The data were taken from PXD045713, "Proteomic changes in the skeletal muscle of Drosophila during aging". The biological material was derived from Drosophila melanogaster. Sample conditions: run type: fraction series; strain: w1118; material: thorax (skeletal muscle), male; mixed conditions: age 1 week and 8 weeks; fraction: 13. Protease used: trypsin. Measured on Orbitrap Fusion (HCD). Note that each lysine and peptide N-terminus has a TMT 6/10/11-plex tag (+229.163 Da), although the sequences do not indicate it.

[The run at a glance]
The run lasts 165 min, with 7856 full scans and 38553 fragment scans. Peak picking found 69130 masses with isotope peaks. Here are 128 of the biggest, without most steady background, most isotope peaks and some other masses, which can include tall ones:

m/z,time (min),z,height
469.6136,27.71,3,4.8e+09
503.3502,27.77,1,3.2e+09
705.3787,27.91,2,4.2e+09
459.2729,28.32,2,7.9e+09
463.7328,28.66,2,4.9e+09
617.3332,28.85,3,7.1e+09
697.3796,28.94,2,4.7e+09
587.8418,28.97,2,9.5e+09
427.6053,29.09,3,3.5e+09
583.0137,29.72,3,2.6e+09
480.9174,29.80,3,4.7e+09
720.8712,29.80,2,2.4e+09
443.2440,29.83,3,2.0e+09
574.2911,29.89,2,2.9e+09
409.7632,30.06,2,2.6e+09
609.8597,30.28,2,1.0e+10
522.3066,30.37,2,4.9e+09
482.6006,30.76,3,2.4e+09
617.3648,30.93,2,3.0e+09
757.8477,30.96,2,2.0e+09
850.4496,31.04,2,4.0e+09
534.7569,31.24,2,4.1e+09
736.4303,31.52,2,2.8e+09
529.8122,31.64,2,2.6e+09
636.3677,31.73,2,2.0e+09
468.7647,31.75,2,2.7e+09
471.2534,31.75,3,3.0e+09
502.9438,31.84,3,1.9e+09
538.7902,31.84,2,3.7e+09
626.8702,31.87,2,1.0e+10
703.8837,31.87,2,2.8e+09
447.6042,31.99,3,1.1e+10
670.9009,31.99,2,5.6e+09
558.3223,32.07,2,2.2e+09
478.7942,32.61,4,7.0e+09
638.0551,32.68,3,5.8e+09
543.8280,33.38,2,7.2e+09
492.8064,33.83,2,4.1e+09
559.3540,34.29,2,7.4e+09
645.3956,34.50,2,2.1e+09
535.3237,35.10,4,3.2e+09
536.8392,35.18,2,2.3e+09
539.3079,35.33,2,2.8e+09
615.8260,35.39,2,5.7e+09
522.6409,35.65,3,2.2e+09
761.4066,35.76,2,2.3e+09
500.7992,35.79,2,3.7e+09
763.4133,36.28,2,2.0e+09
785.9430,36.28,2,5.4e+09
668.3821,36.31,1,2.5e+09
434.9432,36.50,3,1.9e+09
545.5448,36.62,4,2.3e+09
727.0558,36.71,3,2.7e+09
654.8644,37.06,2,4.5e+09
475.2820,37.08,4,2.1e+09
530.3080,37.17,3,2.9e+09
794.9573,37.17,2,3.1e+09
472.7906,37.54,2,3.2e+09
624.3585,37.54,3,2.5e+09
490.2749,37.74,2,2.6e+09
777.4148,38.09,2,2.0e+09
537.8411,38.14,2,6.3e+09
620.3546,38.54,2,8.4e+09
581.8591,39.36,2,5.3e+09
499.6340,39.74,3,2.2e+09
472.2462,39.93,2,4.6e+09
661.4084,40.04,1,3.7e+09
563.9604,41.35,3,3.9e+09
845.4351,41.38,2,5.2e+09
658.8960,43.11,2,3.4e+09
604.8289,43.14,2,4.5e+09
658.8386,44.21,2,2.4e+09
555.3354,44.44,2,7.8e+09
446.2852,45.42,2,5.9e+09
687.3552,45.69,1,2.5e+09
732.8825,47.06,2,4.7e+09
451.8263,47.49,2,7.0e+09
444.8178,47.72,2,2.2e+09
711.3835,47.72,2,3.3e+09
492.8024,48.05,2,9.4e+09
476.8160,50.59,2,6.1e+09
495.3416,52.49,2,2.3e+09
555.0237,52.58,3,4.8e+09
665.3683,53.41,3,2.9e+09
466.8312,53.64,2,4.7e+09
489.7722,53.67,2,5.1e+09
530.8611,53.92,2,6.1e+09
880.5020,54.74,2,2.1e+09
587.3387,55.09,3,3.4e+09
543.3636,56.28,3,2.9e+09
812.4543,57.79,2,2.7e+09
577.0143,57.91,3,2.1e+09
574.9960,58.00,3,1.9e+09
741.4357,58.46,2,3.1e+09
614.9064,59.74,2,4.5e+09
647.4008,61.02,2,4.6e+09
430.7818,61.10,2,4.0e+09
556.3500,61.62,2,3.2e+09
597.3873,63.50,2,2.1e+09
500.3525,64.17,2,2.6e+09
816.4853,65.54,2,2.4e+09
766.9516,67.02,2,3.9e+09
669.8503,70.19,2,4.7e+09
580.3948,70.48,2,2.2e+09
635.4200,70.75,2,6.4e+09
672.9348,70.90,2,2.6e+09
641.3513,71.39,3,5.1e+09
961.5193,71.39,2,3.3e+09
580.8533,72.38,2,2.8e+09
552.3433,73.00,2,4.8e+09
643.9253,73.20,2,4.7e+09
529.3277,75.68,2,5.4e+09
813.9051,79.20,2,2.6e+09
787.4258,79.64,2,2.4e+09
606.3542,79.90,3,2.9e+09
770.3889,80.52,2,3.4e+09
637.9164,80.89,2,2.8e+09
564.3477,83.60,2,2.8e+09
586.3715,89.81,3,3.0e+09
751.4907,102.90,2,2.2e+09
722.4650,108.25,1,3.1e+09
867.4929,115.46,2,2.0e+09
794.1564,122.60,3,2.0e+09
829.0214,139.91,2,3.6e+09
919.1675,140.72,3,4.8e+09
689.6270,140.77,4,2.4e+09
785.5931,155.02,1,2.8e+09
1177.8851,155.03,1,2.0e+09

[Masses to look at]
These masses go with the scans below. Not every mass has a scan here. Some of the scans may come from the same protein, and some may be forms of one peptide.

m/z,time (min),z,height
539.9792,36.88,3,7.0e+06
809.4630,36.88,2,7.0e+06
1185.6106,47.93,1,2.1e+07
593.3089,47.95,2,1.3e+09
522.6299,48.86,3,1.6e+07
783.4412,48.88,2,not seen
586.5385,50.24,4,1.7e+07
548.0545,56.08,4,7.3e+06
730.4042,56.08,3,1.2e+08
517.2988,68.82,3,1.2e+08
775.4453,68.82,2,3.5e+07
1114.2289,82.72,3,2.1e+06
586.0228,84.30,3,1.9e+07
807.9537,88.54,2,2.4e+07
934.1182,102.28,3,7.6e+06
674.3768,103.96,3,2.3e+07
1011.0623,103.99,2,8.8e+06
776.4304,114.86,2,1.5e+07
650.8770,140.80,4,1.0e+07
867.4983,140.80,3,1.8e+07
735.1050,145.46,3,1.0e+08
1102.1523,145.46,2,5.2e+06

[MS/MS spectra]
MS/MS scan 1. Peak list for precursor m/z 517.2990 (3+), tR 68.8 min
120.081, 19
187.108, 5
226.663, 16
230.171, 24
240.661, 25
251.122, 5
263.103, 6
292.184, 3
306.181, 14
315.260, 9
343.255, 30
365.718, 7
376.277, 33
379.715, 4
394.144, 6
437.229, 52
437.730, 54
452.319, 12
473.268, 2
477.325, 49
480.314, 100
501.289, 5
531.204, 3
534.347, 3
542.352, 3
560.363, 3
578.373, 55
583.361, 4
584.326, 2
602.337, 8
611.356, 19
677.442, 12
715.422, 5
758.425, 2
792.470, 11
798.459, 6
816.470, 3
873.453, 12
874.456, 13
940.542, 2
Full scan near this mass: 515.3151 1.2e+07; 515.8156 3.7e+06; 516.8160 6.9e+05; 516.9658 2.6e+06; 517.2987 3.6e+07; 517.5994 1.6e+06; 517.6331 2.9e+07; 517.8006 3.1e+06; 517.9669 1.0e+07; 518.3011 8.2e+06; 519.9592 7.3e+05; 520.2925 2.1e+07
Peak annotations:
| m/z | ion |
|---|---|
| 376.28 | y1 |
| 477.33 | y2 |
| 578.37 | y3 |
| 677.44 | y4 |
| 792.47 | y5 |
| 343.26 | b1 |
| 480.31 | b2 |
| 240.66 | b2 2+ |
| 611.36 | b3 |
| 306.18 | b3 2+ |
| 758.43 | b4 |
| 379.72 | b4 2+ |
| 873.45 | b5 |
| 437.23 | b5 2+ |
| 560.36 | y3-H2O |
| 315.26 | a1 |
| 452.32 | a2 |
| 583.36 | a3 |
| 263.10 | internal FD |
| 394.14 | internal MFD |
| 531.20 | internal HMFD |
| 120.08 | imm(F) |
| 230.17 | tag ion |
| 437.73 | b5 2+ isotope |
| 874.46 | b5 isotope |
Possible sequences:
  LHMFDVTTK, very strong, 99%

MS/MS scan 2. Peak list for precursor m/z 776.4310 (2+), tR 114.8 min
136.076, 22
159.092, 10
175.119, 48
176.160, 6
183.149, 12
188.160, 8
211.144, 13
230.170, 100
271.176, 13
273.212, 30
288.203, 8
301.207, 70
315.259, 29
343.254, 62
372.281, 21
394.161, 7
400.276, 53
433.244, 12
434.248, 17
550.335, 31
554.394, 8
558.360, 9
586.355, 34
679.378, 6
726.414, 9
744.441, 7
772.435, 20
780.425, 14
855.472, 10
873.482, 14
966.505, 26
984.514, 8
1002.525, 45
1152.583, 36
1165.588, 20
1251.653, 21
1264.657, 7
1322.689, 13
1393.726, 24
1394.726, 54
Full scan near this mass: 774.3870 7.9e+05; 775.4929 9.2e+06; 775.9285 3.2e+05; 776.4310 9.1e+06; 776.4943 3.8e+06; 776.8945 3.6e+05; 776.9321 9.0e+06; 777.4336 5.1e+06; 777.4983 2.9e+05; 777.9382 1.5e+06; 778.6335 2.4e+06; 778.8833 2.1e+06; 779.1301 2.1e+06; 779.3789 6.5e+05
Peak annotations:
| m/z | ion |
|---|---|
| 175.12 | y1 |
| 288.20 | y2 |
| 550.34 | y4 |
| 679.38 | y5 |
| 780.43 | y6 |
| 966.51 | y7 |
| 1152.58 | y8 |
| 1251.65 | y9 |
| 301.21 | b1 |
| 400.28 | b2 |
| 586.36 | b3 |
| 772.44 | b4 |
| 873.48 | b5 |
| 1002.53 | b6 |
| 1165.59 | b7 |
| 1264.66 | b8 |
| 271.18 | y2-NH3 |
| 855.47 | b5-H2O |
| 984.51 | b6-H2O |
| 273.21 | a1 |
| 372.28 | a2 |
| 558.36 | a3 |
| 744.44 | a4 |
| 394.16 | internal TEY |
| 136.08 | imm(Y) |
| 159.09 | imm(W) |
| 230.17 | tag ion |
Possible sequences:
  AVWWTEYVIR, very strong, 99%

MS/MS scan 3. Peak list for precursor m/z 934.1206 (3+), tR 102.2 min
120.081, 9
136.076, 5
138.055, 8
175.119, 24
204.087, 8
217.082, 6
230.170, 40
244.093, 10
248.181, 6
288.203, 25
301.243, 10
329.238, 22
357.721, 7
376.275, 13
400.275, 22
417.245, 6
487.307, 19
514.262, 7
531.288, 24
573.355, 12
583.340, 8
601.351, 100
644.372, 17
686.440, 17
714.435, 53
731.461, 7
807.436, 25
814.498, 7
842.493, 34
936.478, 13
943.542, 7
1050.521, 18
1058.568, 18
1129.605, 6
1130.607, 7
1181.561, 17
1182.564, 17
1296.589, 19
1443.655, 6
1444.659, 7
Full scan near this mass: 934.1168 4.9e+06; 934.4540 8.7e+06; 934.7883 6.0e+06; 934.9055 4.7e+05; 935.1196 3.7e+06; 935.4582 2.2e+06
Peak annotations:
| m/z | ion |
|---|---|
| 175.12 | y1 |
| 288.20 | y2 |
| 417.25 | y3 |
| 531.29 | y4 |
| 644.37 | y5 |
| 807.44 | y6 |
| 936.48 | y7 |
| 1050.52 | y8 |
| 1181.56 | y9 |
| 1296.59 | y10 |
| 1443.66 | y11 |
| 329.24 | b1 |
| 400.28 | b2 |
| 487.31 | b3 |
| 601.35 | b4 |
| 714.44 | b5 |
| 842.49 | b6 |
| 943.54 | b7 |
| 1058.57 | b8 |
| 1129.61 | b9 |
| 514.26 | y4-NH3 |
| 583.34 | b4-H2O |
| 301.24 | a1 |
| 573.36 | a4 |
| 686.44 | a5 |
| 814.50 | a6 |
| 217.08 | internal TD |
| 244.09 | internal NE |
| 120.08 | imm(F) |
| 136.08 | imm(Y) |
| 230.17 | tag ion |
| 1130.61 | b9 isotope |
| 1182.56 | y9 isotope |
| 1444.66 | y11 isotope |
Possible sequences:
  VASNLQTDANNFDMNEYINELR, very strong, 99%

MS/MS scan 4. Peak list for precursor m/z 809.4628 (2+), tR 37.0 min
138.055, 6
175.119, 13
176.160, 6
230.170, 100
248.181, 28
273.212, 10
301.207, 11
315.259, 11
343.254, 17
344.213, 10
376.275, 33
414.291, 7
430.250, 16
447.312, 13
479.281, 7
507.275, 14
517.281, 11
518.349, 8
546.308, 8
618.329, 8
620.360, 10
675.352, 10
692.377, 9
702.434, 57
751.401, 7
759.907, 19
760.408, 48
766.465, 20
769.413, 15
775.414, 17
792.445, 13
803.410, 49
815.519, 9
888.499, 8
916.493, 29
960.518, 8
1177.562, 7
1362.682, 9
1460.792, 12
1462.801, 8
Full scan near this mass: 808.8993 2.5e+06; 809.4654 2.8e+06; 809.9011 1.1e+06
Peak annotations:
| m/z | ion |
|---|---|
| 376.28 | y1 |
| 447.31 | y2 |
| 518.35 | y3 |
| 702.43 | y5 |
| 815.52 | y6 |
| 301.21 | b1 |
| 430.25 | b2 |
| 517.28 | b3 |
| 618.33 | b4 |
| 675.35 | b5 |
| 803.41 | b6 |
| 916.49 | b7 |
| 273.21 | a1 |
| 775.41 | a6 |
| 888.50 | a7 |
| 230.17 | tag ion |
Possible sequences:
  AESTGQLPSAAK, very strong, 99%

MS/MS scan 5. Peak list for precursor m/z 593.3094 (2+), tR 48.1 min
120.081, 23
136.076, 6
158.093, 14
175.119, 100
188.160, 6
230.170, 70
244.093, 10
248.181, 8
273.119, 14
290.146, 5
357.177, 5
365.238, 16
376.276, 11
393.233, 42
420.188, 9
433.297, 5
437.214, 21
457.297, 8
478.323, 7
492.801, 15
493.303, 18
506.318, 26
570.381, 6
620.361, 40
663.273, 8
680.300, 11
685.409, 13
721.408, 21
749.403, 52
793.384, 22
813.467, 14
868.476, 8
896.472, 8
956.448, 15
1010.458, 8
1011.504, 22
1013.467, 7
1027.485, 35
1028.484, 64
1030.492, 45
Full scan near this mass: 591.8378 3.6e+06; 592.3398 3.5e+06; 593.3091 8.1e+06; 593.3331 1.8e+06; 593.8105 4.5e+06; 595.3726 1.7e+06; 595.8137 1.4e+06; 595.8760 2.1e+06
Peak annotations:
| m/z | ion |
|---|---|
| 175.12 | y1 |
| 290.15 | y2 |
| 437.21 | y3 |
| 680.30 | y5 |
| 793.38 | y6 |
| 393.23 | b1 |
| 506.32 | b2 |
| 620.36 | b3 |
| 749.40 | b4 |
| 896.47 | b5 |
| 1011.50 | b6 |
| 158.09 | y1-NH3 |
| 273.12 | y2-NH3 |
| 420.19 | y3-NH3 |
| 663.27 | y5-NH3 |
| 365.24 | a1 |
| 478.32 | a2 |
| 721.41 | a4 |
| 868.48 | a5 |
| 244.09 | internal NE |
| 357.18 | internal LNE |
| 120.08 | imm(F) |
| 136.08 | imm(Y) |
| 230.17 | tag ion |
Possible sequences:
  YLNEFDR, very strong, 99%

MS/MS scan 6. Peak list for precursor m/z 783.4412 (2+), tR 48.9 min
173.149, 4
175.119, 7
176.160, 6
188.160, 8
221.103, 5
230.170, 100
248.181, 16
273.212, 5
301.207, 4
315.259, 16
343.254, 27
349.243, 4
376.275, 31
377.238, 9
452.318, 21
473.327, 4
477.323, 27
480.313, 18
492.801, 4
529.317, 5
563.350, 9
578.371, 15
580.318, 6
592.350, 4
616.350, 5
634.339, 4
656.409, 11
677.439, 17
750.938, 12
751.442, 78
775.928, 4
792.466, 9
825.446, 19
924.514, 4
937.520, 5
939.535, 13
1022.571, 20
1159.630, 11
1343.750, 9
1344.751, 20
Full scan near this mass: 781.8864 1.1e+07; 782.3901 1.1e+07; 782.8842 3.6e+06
Relative to scan 1, the neutral mass is about 15.99 Da heavier. Recurring here: that scan's b1, b2, y1, y2, y3, y4 and y5.
Peak annotations:
| m/z | ion |
|---|---|
| 376.28 | y1 |
| 477.32 | y2 |
| 578.37 | y3 |
| 677.44 | y4 |
| 792.47 | y5 |
| 939.54 | y6 |
| 343.25 | b1 |
| 480.31 | b2 |
| 1022.57 | y7-CH4SO |
| 1159.63 | y8-CH4SO |
| 563.35 | b3-CH4SO |
| 825.45 | b5-CH4SO |
| 924.51 | b6-CH4SO |
| 315.26 | a1 |
| 452.32 | a2 |
| 751.44 | precursor-CH4SO 2+ |
| 230.17 | tag ion |
Possible sequences:
  LHM[Oxidation]FDVTTK, very strong, 99%

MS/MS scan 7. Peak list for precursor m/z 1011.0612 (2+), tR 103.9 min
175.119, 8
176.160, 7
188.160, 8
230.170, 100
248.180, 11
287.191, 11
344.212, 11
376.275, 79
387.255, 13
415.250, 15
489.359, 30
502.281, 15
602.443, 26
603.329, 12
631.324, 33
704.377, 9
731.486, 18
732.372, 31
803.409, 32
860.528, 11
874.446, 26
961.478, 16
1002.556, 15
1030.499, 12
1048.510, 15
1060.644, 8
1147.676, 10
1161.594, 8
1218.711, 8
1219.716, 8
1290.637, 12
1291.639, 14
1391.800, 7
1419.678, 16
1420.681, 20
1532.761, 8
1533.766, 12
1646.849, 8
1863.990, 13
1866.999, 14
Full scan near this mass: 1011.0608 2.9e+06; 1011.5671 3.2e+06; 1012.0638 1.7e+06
Peak annotations:
| m/z | ion |
|---|---|
| 376.28 | y1 |
| 489.36 | y2 |
| 602.44 | y3 |
| 731.49 | y4 |
| 860.53 | y5 |
| 1060.64 | y7 |
| 1147.68 | y8 |
| 1218.71 | y9 |
| 287.19 | b1 |
| 344.21 | b2 |
| 415.25 | b3 |
| 502.28 | b4 |
| 631.32 | b5 |
| 732.37 | b6 |
| 803.41 | b7 |
| 874.45 | b8 |
| 961.48 | b9 |
| 1048.51 | b10 |
| 1161.59 | b11 |
| 1290.64 | b12 |
| 1419.68 | b13 |
| 1532.76 | b14 |
| 1030.50 | b10-H2O |
| 387.26 | a3 |
| 603.33 | a5 |
| 704.38 | a6 |
| 1002.56 | precursor-NH3 2+ |
| 230.17 | tag ion |
| 1219.72 | y9 isotope |
| 1291.64 | b12 isotope |
| 1420.68 | b13 isotope |
| 1533.77 | b14 isotope |
Possible sequences:
  GGASETAASSLEELLK, very strong, 99%

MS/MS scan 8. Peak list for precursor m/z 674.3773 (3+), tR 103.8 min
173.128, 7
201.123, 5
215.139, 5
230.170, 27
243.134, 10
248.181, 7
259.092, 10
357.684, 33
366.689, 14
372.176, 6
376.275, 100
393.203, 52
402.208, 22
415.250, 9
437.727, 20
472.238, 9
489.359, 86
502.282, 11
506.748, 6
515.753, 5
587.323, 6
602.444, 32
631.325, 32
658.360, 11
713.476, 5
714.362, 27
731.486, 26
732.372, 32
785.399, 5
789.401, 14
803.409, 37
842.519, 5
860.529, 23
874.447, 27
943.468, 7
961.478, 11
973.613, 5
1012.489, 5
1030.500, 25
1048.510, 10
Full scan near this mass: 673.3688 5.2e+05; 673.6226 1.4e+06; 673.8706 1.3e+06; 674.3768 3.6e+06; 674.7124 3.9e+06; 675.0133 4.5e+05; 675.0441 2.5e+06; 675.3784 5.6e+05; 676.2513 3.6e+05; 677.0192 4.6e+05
The same neutral mass as scan 7, at another charge and at about the same time. Shared peaks include scan 7's b8, b9, b10, y1, y2, y3, y4 and y5.
Peak annotations:
| m/z | ion |
|---|---|
| 376.28 | y1 |
| 489.36 | y2 |
| 602.44 | y3 |
| 731.49 | y4 |
| 860.53 | y5 |
| 973.61 | y6 |
| 415.25 | b3 |
| 502.28 | b4 |
| 631.33 | b5 |
| 732.37 | b6 |
| 803.41 | b7 |
| 874.45 | b8 |
| 961.48 | b9 |
| 1048.51 | b10 |
| 713.48 | y4-H2O |
| 842.52 | y5-H2O |
| 714.36 | b6-H2O |
| 785.40 | b7-H2O |
| 943.47 | b9-H2O |
| 1030.50 | b10-H2O |
| 173.13 | internal SL-CO |
| 201.12 | internal SL |
| 215.14 | internal LE-CO |
| 243.13 | internal LE |
| 259.09 | internal EE |
| 372.18 | internal LEE |
| 230.17 | tag ion |
Possible sequences:
  GGASETAASSLEELLK, very strong, 99%

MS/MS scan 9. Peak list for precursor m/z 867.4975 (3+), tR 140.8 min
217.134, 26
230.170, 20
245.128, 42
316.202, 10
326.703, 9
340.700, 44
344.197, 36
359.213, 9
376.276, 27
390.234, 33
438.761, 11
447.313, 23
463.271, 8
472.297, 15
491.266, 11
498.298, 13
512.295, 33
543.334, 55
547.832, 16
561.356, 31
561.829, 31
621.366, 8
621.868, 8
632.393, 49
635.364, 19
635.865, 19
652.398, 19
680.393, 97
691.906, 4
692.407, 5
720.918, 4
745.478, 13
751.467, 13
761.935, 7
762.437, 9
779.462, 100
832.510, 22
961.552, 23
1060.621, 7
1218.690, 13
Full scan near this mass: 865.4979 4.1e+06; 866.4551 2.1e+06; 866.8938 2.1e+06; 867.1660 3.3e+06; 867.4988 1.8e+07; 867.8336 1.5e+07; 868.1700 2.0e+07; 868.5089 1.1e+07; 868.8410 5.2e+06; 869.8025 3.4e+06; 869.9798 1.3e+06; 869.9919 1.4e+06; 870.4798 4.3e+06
Peak annotations:
| m/z | ion |
|---|---|
| 376.28 | y1 |
| 447.31 | y2 |
| 561.36 | y3 |
| 632.39 | y4 |
| 745.48 | y5 |
| 832.51 | y6 |
| 961.55 | y7 |
| 1060.62 | y8 |
| 1218.69 | y10 |
| 359.21 | b1 |
| 472.30 | b2 |
| 543.33 | b3 |
| 680.39 | b4 |
| 340.70 | b4 2+ |
| 779.46 | b5 |
| 390.23 | b5 2+ |
| 438.76 | b6 2+ |
| 512.30 | b7 2+ |
| 561.83 | b8 2+ |
| 635.36 | b9 2+ |
| 691.91 | b10 2+ |
| 761.94 | b12-H2O 2+ |
| 652.40 | a4 |
| 751.47 | a5 |
| 217.13 | internal PF-CO |
| 245.13 | internal PF |
| 344.20 | internal VPF |
| 491.27 | internal PFVF |
| 230.17 | tag ion |
| 635.87 | b9 2+ isotope |
| 692.41 | b10 2+ isotope |
| 762.44 | b12-H2O 2+ isotope |
Possible sequences:
  ELAHVPFVFIGTVESIANAK, very strong, 99%

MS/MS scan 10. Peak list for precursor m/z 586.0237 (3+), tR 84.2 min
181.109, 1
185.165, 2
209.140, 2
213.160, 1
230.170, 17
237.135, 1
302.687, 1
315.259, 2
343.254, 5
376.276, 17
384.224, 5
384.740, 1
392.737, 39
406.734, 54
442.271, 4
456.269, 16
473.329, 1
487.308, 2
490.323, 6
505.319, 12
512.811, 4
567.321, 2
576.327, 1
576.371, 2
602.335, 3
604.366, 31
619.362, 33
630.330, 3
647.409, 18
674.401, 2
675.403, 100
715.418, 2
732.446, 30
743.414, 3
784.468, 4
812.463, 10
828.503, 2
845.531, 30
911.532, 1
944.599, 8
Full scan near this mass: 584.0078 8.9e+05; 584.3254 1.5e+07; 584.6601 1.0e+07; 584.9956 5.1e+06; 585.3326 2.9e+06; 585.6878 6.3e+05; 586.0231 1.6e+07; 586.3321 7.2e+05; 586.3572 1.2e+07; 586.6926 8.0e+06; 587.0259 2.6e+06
Peak annotations:
| m/z | ion |
|---|---|
| 376.28 | y1 |
| 505.32 | y2 |
| 619.36 | y3 |
| 732.45 | y4 |
| 845.53 | y5 |
| 944.60 | y6 |
| 343.25 | b1 |
| 490.32 | b2 |
| 604.37 | b3 |
| 675.40 | b4 |
| 812.46 | b5 |
| 406.73 | b5 2+ |
| 911.53 | b6 |
| 456.27 | b6 2+ |
| 512.81 | b7 2+ |
| 487.31 | y2-H2O |
| 602.34 | y3-NH3 |
| 715.42 | y4-NH3 |
| 828.50 | y5-NH3 |
| 315.26 | a1 |
| 576.37 | a3 |
| 647.41 | a4 |
| 784.47 | a5 |
| 185.17 | internal VL-CO |
| 209.14 | internal HV-CO |
| 213.16 | internal VL |
| 237.14 | internal HV |
| 230.17 | tag ion |
Possible sequences:
  IFNAHVLLNEK, very strong, 99%

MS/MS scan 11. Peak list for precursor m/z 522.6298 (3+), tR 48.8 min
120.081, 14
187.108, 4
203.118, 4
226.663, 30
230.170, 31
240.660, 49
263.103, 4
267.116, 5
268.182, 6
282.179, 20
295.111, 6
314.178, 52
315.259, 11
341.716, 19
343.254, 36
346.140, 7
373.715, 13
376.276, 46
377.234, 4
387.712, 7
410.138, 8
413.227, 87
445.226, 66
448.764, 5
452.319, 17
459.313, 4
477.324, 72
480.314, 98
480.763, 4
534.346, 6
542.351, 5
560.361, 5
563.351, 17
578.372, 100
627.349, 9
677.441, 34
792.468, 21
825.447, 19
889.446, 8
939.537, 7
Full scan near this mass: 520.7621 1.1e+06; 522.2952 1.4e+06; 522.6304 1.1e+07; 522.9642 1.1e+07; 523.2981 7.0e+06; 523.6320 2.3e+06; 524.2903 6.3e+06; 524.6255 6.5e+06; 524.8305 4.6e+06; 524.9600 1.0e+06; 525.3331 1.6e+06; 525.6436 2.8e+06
The same neutral mass as scan 6, at another charge and at about the same time. Shared peaks include that scan's b1, b2, y1, y2, y3, y4, y5 and y6.
Peak annotations:
| m/z | ion |
|---|---|
| 376.28 | y1 |
| 477.32 | y2 |
| 578.37 | y3 |
| 677.44 | y4 |
| 792.47 | y5 |
| 939.54 | y6 |
| 343.25 | b1 |
| 480.31 | b2 |
| 240.66 | b2 2+ |
| 627.35 | b3 |
| 314.18 | b3 2+ |
| 387.71 | b4 2+ |
| 889.45 | b5 |
| 445.23 | b5 2+ |
| 459.31 | y2-H2O |
| 560.36 | y3-H2O |
| 563.35 | b3-CH4SO |
| 825.45 | b5-CH4SO |
| 315.26 | a1 |
| 452.32 | a2 |
| 263.10 | internal FD |
| 267.12 | internal M[Oxidation]F-CO |
| 295.11 | internal M[Oxidation]F |
| 410.14 | internal M[Oxidation]FD |
| 120.08 | imm(F) |
| 230.17 | tag ion |
Possible sequences:
  LHM[Oxidation]FDVTTK, very strong, 99%

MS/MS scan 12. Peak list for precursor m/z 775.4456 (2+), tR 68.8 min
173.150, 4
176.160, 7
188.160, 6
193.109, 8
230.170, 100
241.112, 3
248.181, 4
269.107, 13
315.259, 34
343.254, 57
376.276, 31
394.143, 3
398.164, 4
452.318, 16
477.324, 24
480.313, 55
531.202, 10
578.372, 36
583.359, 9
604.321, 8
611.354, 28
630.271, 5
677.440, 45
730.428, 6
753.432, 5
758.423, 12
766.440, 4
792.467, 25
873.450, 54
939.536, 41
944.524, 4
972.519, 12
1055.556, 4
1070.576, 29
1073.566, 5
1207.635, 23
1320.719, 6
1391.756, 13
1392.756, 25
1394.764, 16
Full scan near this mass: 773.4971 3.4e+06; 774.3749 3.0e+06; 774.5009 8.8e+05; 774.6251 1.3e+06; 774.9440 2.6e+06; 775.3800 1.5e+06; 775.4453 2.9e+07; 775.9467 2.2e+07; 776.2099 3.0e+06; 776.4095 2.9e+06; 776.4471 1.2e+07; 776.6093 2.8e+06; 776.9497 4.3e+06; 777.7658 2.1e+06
The same neutral mass as scan 1, in a different charge state and at about the same time. Recurring here: scan 1's b3, b4, b5, y1, y2, y3, y4 and y5.
Peak annotations:
| m/z | ion |
|---|---|
| 376.28 | y1 |
| 477.32 | y2 |
| 578.37 | y3 |
| 677.44 | y4 |
| 792.47 | y5 |
| 939.54 | y6 |
| 1070.58 | y7 |
| 1207.64 | y8 |
| 604.32 | y8 2+ |
| 343.25 | b1 |
| 480.31 | b2 |
| 611.35 | b3 |
| 758.42 | b4 |
| 873.45 | b5 |
| 972.52 | b6 |
| 1073.57 | b7 |
| 1055.56 | b7-H2O |
| 315.26 | a1 |
| 452.32 | a2 |
| 583.36 | a3 |
| 730.43 | a4 |
| 944.52 | a6 |
| 766.44 | precursor-H2O 2+ |
| 241.11 | internal HM-CO |
| 269.11 | internal HM |
| 394.14 | internal MFD |
| 531.20 | internal HMFD |
| 230.17 | tag ion |
Possible sequences:
  LHMFDVTTK, very strong, 99%

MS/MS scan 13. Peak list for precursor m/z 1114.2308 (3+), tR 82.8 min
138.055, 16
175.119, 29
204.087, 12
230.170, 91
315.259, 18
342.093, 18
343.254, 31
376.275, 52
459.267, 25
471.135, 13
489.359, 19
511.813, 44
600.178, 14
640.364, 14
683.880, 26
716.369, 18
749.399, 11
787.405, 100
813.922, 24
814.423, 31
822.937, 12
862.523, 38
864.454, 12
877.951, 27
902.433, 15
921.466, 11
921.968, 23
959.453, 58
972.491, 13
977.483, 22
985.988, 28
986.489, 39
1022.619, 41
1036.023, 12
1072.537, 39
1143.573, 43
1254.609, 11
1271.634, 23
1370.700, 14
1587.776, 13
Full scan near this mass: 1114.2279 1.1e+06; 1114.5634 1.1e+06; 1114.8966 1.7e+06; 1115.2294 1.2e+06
Peak annotations:
| m/z | ion |
|---|---|
| 175.12 | y1 |
| 459.27 | y4 |
| 716.37 | y7 |
| 787.41 | y8 |
| 902.43 | y9 |
| 959.45 | y10 |
| 1072.54 | y11 |
| 1143.57 | y12 |
| 1271.63 | y13 |
| 1370.70 | y14 |
| 343.25 | b1 |
| 1022.62 | b7 |
| 511.81 | b7 2+ |
| 640.36 | b9 2+ |
| 683.88 | b10 2+ |
| 749.40 | b11 2+ |
| 813.92 | b12 2+ |
| 877.95 | b13 2+ |
| 921.47 | b14 2+ |
| 985.99 | b15 2+ |
| 1254.61 | y13-NH3 |
| 977.48 | b15-NH3 2+ |
| 315.26 | a1 |
| 230.17 | tag ion |
| 814.42 | b12 2+ isotope |
| 921.97 | b14 2+ isotope |
| 986.49 | b15 2+ isotope |
Possible sequences:
  LPRPLTDQESMEQSEVQALGDAGAENGLR, very strong, 99%

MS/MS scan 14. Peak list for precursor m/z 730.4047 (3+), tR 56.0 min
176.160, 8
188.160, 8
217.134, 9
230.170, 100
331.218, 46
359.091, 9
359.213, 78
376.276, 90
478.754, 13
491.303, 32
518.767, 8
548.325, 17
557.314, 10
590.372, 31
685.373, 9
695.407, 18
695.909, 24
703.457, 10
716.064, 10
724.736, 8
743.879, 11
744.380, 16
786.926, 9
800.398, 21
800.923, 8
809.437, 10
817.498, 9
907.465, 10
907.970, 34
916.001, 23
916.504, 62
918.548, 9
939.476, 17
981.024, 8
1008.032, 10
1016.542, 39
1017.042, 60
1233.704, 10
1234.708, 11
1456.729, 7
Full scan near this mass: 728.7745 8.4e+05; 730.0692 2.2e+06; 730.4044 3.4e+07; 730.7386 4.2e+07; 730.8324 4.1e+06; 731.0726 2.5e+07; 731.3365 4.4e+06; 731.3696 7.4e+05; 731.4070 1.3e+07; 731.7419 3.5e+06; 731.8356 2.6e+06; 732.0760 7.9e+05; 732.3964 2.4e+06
Peak annotations:
| m/z | ion |
|---|---|
| 376.28 | y1 |
| 491.30 | y2 |
| 590.37 | y3 |
| 703.46 | y4 |
| 817.50 | y5 |
| 918.55 | y6 |
| 1233.70 | y9 |
| 695.41 | y10 2+ |
| 916.00 | y14 2+ |
| 359.21 | b1 |
| 557.31 | b3 |
| 685.37 | b4 |
| 800.40 | b5 |
| 478.75 | b6 2+ |
| 743.88 | b11 2+ |
| 907.47 | b14 2+ |
| 939.48 | b6-NH3 |
| 518.77 | b7-NH3 2+ |
| 331.22 | a1 |
| 724.74 | precursor-NH3 3+ |
| 230.17 | tag ion |
| 695.91 | y10 2+ isotope |
| 744.38 | b11 2+ isotope |
| 1234.71 | y9 isotope |
Possible sequences:
  EPTQDRPFATNIVDK, very strong, 99%

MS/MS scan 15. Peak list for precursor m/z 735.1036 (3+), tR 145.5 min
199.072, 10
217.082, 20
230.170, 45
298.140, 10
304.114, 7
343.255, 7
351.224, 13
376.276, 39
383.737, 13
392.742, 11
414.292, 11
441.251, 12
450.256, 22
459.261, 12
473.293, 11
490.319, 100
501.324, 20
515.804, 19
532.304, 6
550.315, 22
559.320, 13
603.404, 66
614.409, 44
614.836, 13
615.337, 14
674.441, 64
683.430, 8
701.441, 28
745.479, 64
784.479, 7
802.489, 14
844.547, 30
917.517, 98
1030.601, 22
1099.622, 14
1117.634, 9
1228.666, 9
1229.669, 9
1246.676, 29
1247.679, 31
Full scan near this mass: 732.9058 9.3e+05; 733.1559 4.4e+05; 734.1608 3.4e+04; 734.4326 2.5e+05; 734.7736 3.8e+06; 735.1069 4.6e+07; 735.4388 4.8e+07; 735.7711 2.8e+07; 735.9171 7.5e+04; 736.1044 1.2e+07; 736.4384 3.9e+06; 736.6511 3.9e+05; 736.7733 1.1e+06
Peak annotations:
| m/z | ion |
|---|---|
| 376.28 | y1 |
| 490.32 | y2 |
| 603.40 | y3 |
| 674.44 | y4 |
| 745.48 | y5 |
| 844.55 | y6 |
| 343.26 | b1 |
| 414.29 | b2 |
| 501.32 | b3 |
| 614.41 | b4 |
| 701.44 | b5 |
| 802.49 | b6 |
| 917.52 | b7 |
| 1030.60 | b8 |
| 1117.63 | b9 |
| 1246.68 | b10 |
| 473.29 | y2-NH3 |
| 683.43 | b5-H2O |
| 784.48 | b6-H2O |
| 1099.62 | b9-H2O |
| 1228.67 | b10-H2O |
| 199.07 | internal TD-H2O |
| 217.08 | internal TD |
| 304.11 | internal STD |
| 230.17 | tag ion |
| 1229.67 | b10-H2O isotope |
| 1247.68 | b10 isotope |
Possible sequences:
  LASLSTDLSEIVAALNK, very strong, 99%

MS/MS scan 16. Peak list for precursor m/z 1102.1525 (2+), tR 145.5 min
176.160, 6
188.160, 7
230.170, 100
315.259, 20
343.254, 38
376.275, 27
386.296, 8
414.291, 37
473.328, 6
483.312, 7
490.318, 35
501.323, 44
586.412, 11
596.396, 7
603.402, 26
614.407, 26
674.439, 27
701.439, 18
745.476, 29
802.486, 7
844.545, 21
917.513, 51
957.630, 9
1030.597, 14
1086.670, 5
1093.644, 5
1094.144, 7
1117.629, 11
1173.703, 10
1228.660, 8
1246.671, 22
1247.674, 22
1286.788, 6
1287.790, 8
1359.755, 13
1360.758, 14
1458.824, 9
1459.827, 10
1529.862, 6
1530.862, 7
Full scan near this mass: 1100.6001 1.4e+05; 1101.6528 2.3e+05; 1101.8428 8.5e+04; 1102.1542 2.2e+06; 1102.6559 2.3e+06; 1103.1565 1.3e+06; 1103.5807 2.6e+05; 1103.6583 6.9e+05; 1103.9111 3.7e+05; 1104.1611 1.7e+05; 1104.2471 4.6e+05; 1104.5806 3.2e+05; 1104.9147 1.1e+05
The same neutral mass as scan 15, in a different charge state and at about the same time. Recurring here: that scan's b9, b10, y1, y2, y3, y4, y5 and y6.
Peak annotations:
| m/z | ion |
|---|---|
| 376.28 | y1 |
| 490.32 | y2 |
| 603.40 | y3 |
| 674.44 | y4 |
| 745.48 | y5 |
| 844.55 | y6 |
| 957.63 | y7 |
| 1086.67 | y8 |
| 1173.70 | y9 |
| 1286.79 | y10 |
| 343.25 | b1 |
| 414.29 | b2 |
| 501.32 | b3 |
| 614.41 | b4 |
| 701.44 | b5 |
| 802.49 | b6 |
| 917.51 | b7 |
| 1030.60 | b8 |
| 1117.63 | b9 |
| 1246.67 | b10 |
| 1359.76 | b11 |
| 1458.82 | b12 |
| 1529.86 | b13 |
| 483.31 | b3-H2O |
| 596.40 | b4-H2O |
| 1228.66 | b10-H2O |
| 315.26 | a1 |
| 386.30 | a2 |
| 473.33 | a3 |
| 586.41 | a4 |
| 1093.64 | precursor-NH3 2+ |
| 230.17 | tag ion |
| 1094.14 | precursor-NH3 2+ isotope |
| 1247.67 | b10 isotope |
| 1287.79 | y10 isotope |
| 1360.76 | b11 isotope |
| 1459.83 | b12 isotope |
| 1530.86 | b13 isotope |
Possible sequences:
  LASLSTDLSEIVAALNK, very strong, 99%

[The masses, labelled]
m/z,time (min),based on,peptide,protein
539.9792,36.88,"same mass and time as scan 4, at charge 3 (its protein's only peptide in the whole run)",AESTGQLPSAAK,"Uncharacterized protein, isoform C (A8DY97) (rests on one peptide)"
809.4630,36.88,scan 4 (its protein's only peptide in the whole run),AESTGQLPSAAK,"Uncharacterized protein, isoform C (A8DY97) (rests on one peptide)"
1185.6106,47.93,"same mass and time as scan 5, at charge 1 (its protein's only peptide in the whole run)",YLNEFDR,AGBE-RA (rests on one peptide)
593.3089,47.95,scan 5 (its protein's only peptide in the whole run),YLNEFDR,AGBE-RA (rests on one peptide)
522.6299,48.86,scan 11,LHM[Oxidation]FDVTTK,NitFhit
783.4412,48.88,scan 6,LHM[Oxidation]FDVTTK,NitFhit
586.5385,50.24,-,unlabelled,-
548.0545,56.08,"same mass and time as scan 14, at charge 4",EPTQDRPFATNIVDK,NitFhit
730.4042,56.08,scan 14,EPTQDRPFATNIVDK,NitFhit
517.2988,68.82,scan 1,LHMFDVTTK,NitFhit
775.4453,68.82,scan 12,LHMFDVTTK,NitFhit
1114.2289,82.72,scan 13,LPRPLTDQESMEQSEVQALGDAGAENGLR,Elp4
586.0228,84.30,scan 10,IFNAHVLLNEK,NitFhit
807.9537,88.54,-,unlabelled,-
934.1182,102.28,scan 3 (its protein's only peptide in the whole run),VASNLQTDANNFDMNEYINELR,Fs(2)Ket (rests on one peptide)
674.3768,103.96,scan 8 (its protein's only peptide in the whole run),GGASETAASSLEELLK,Srp72 (rests on one peptide)
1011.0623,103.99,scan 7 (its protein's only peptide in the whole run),GGASETAASSLEELLK,Srp72 (rests on one peptide)
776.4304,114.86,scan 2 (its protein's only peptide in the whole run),AVWWTEYVIR,Ugt86Dd-RB (rests on one peptide)
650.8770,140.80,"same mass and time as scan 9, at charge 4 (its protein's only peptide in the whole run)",ELAHVPFVFIGTVESIANAK,Fmr1 (rests on one peptide)
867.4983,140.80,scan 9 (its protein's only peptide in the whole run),ELAHVPFVFIGTVESIANAK,Fmr1 (rests on one peptide)
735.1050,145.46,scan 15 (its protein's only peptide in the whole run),LASLSTDLSEIVAALNK,La (rests on one peptide)
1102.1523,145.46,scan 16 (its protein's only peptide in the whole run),LASLSTDLSEIVAALNK,La (rests on one peptide)

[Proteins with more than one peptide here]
- Scans 1, 6, 10, 11, 12 and 14: 3 peptides of Nitrilase and fragile histidine triad fusion protein NitFhit (NitFhit, O76464). These scans cover residues 123-133, 143-151 and 311-325 of its 460 residues.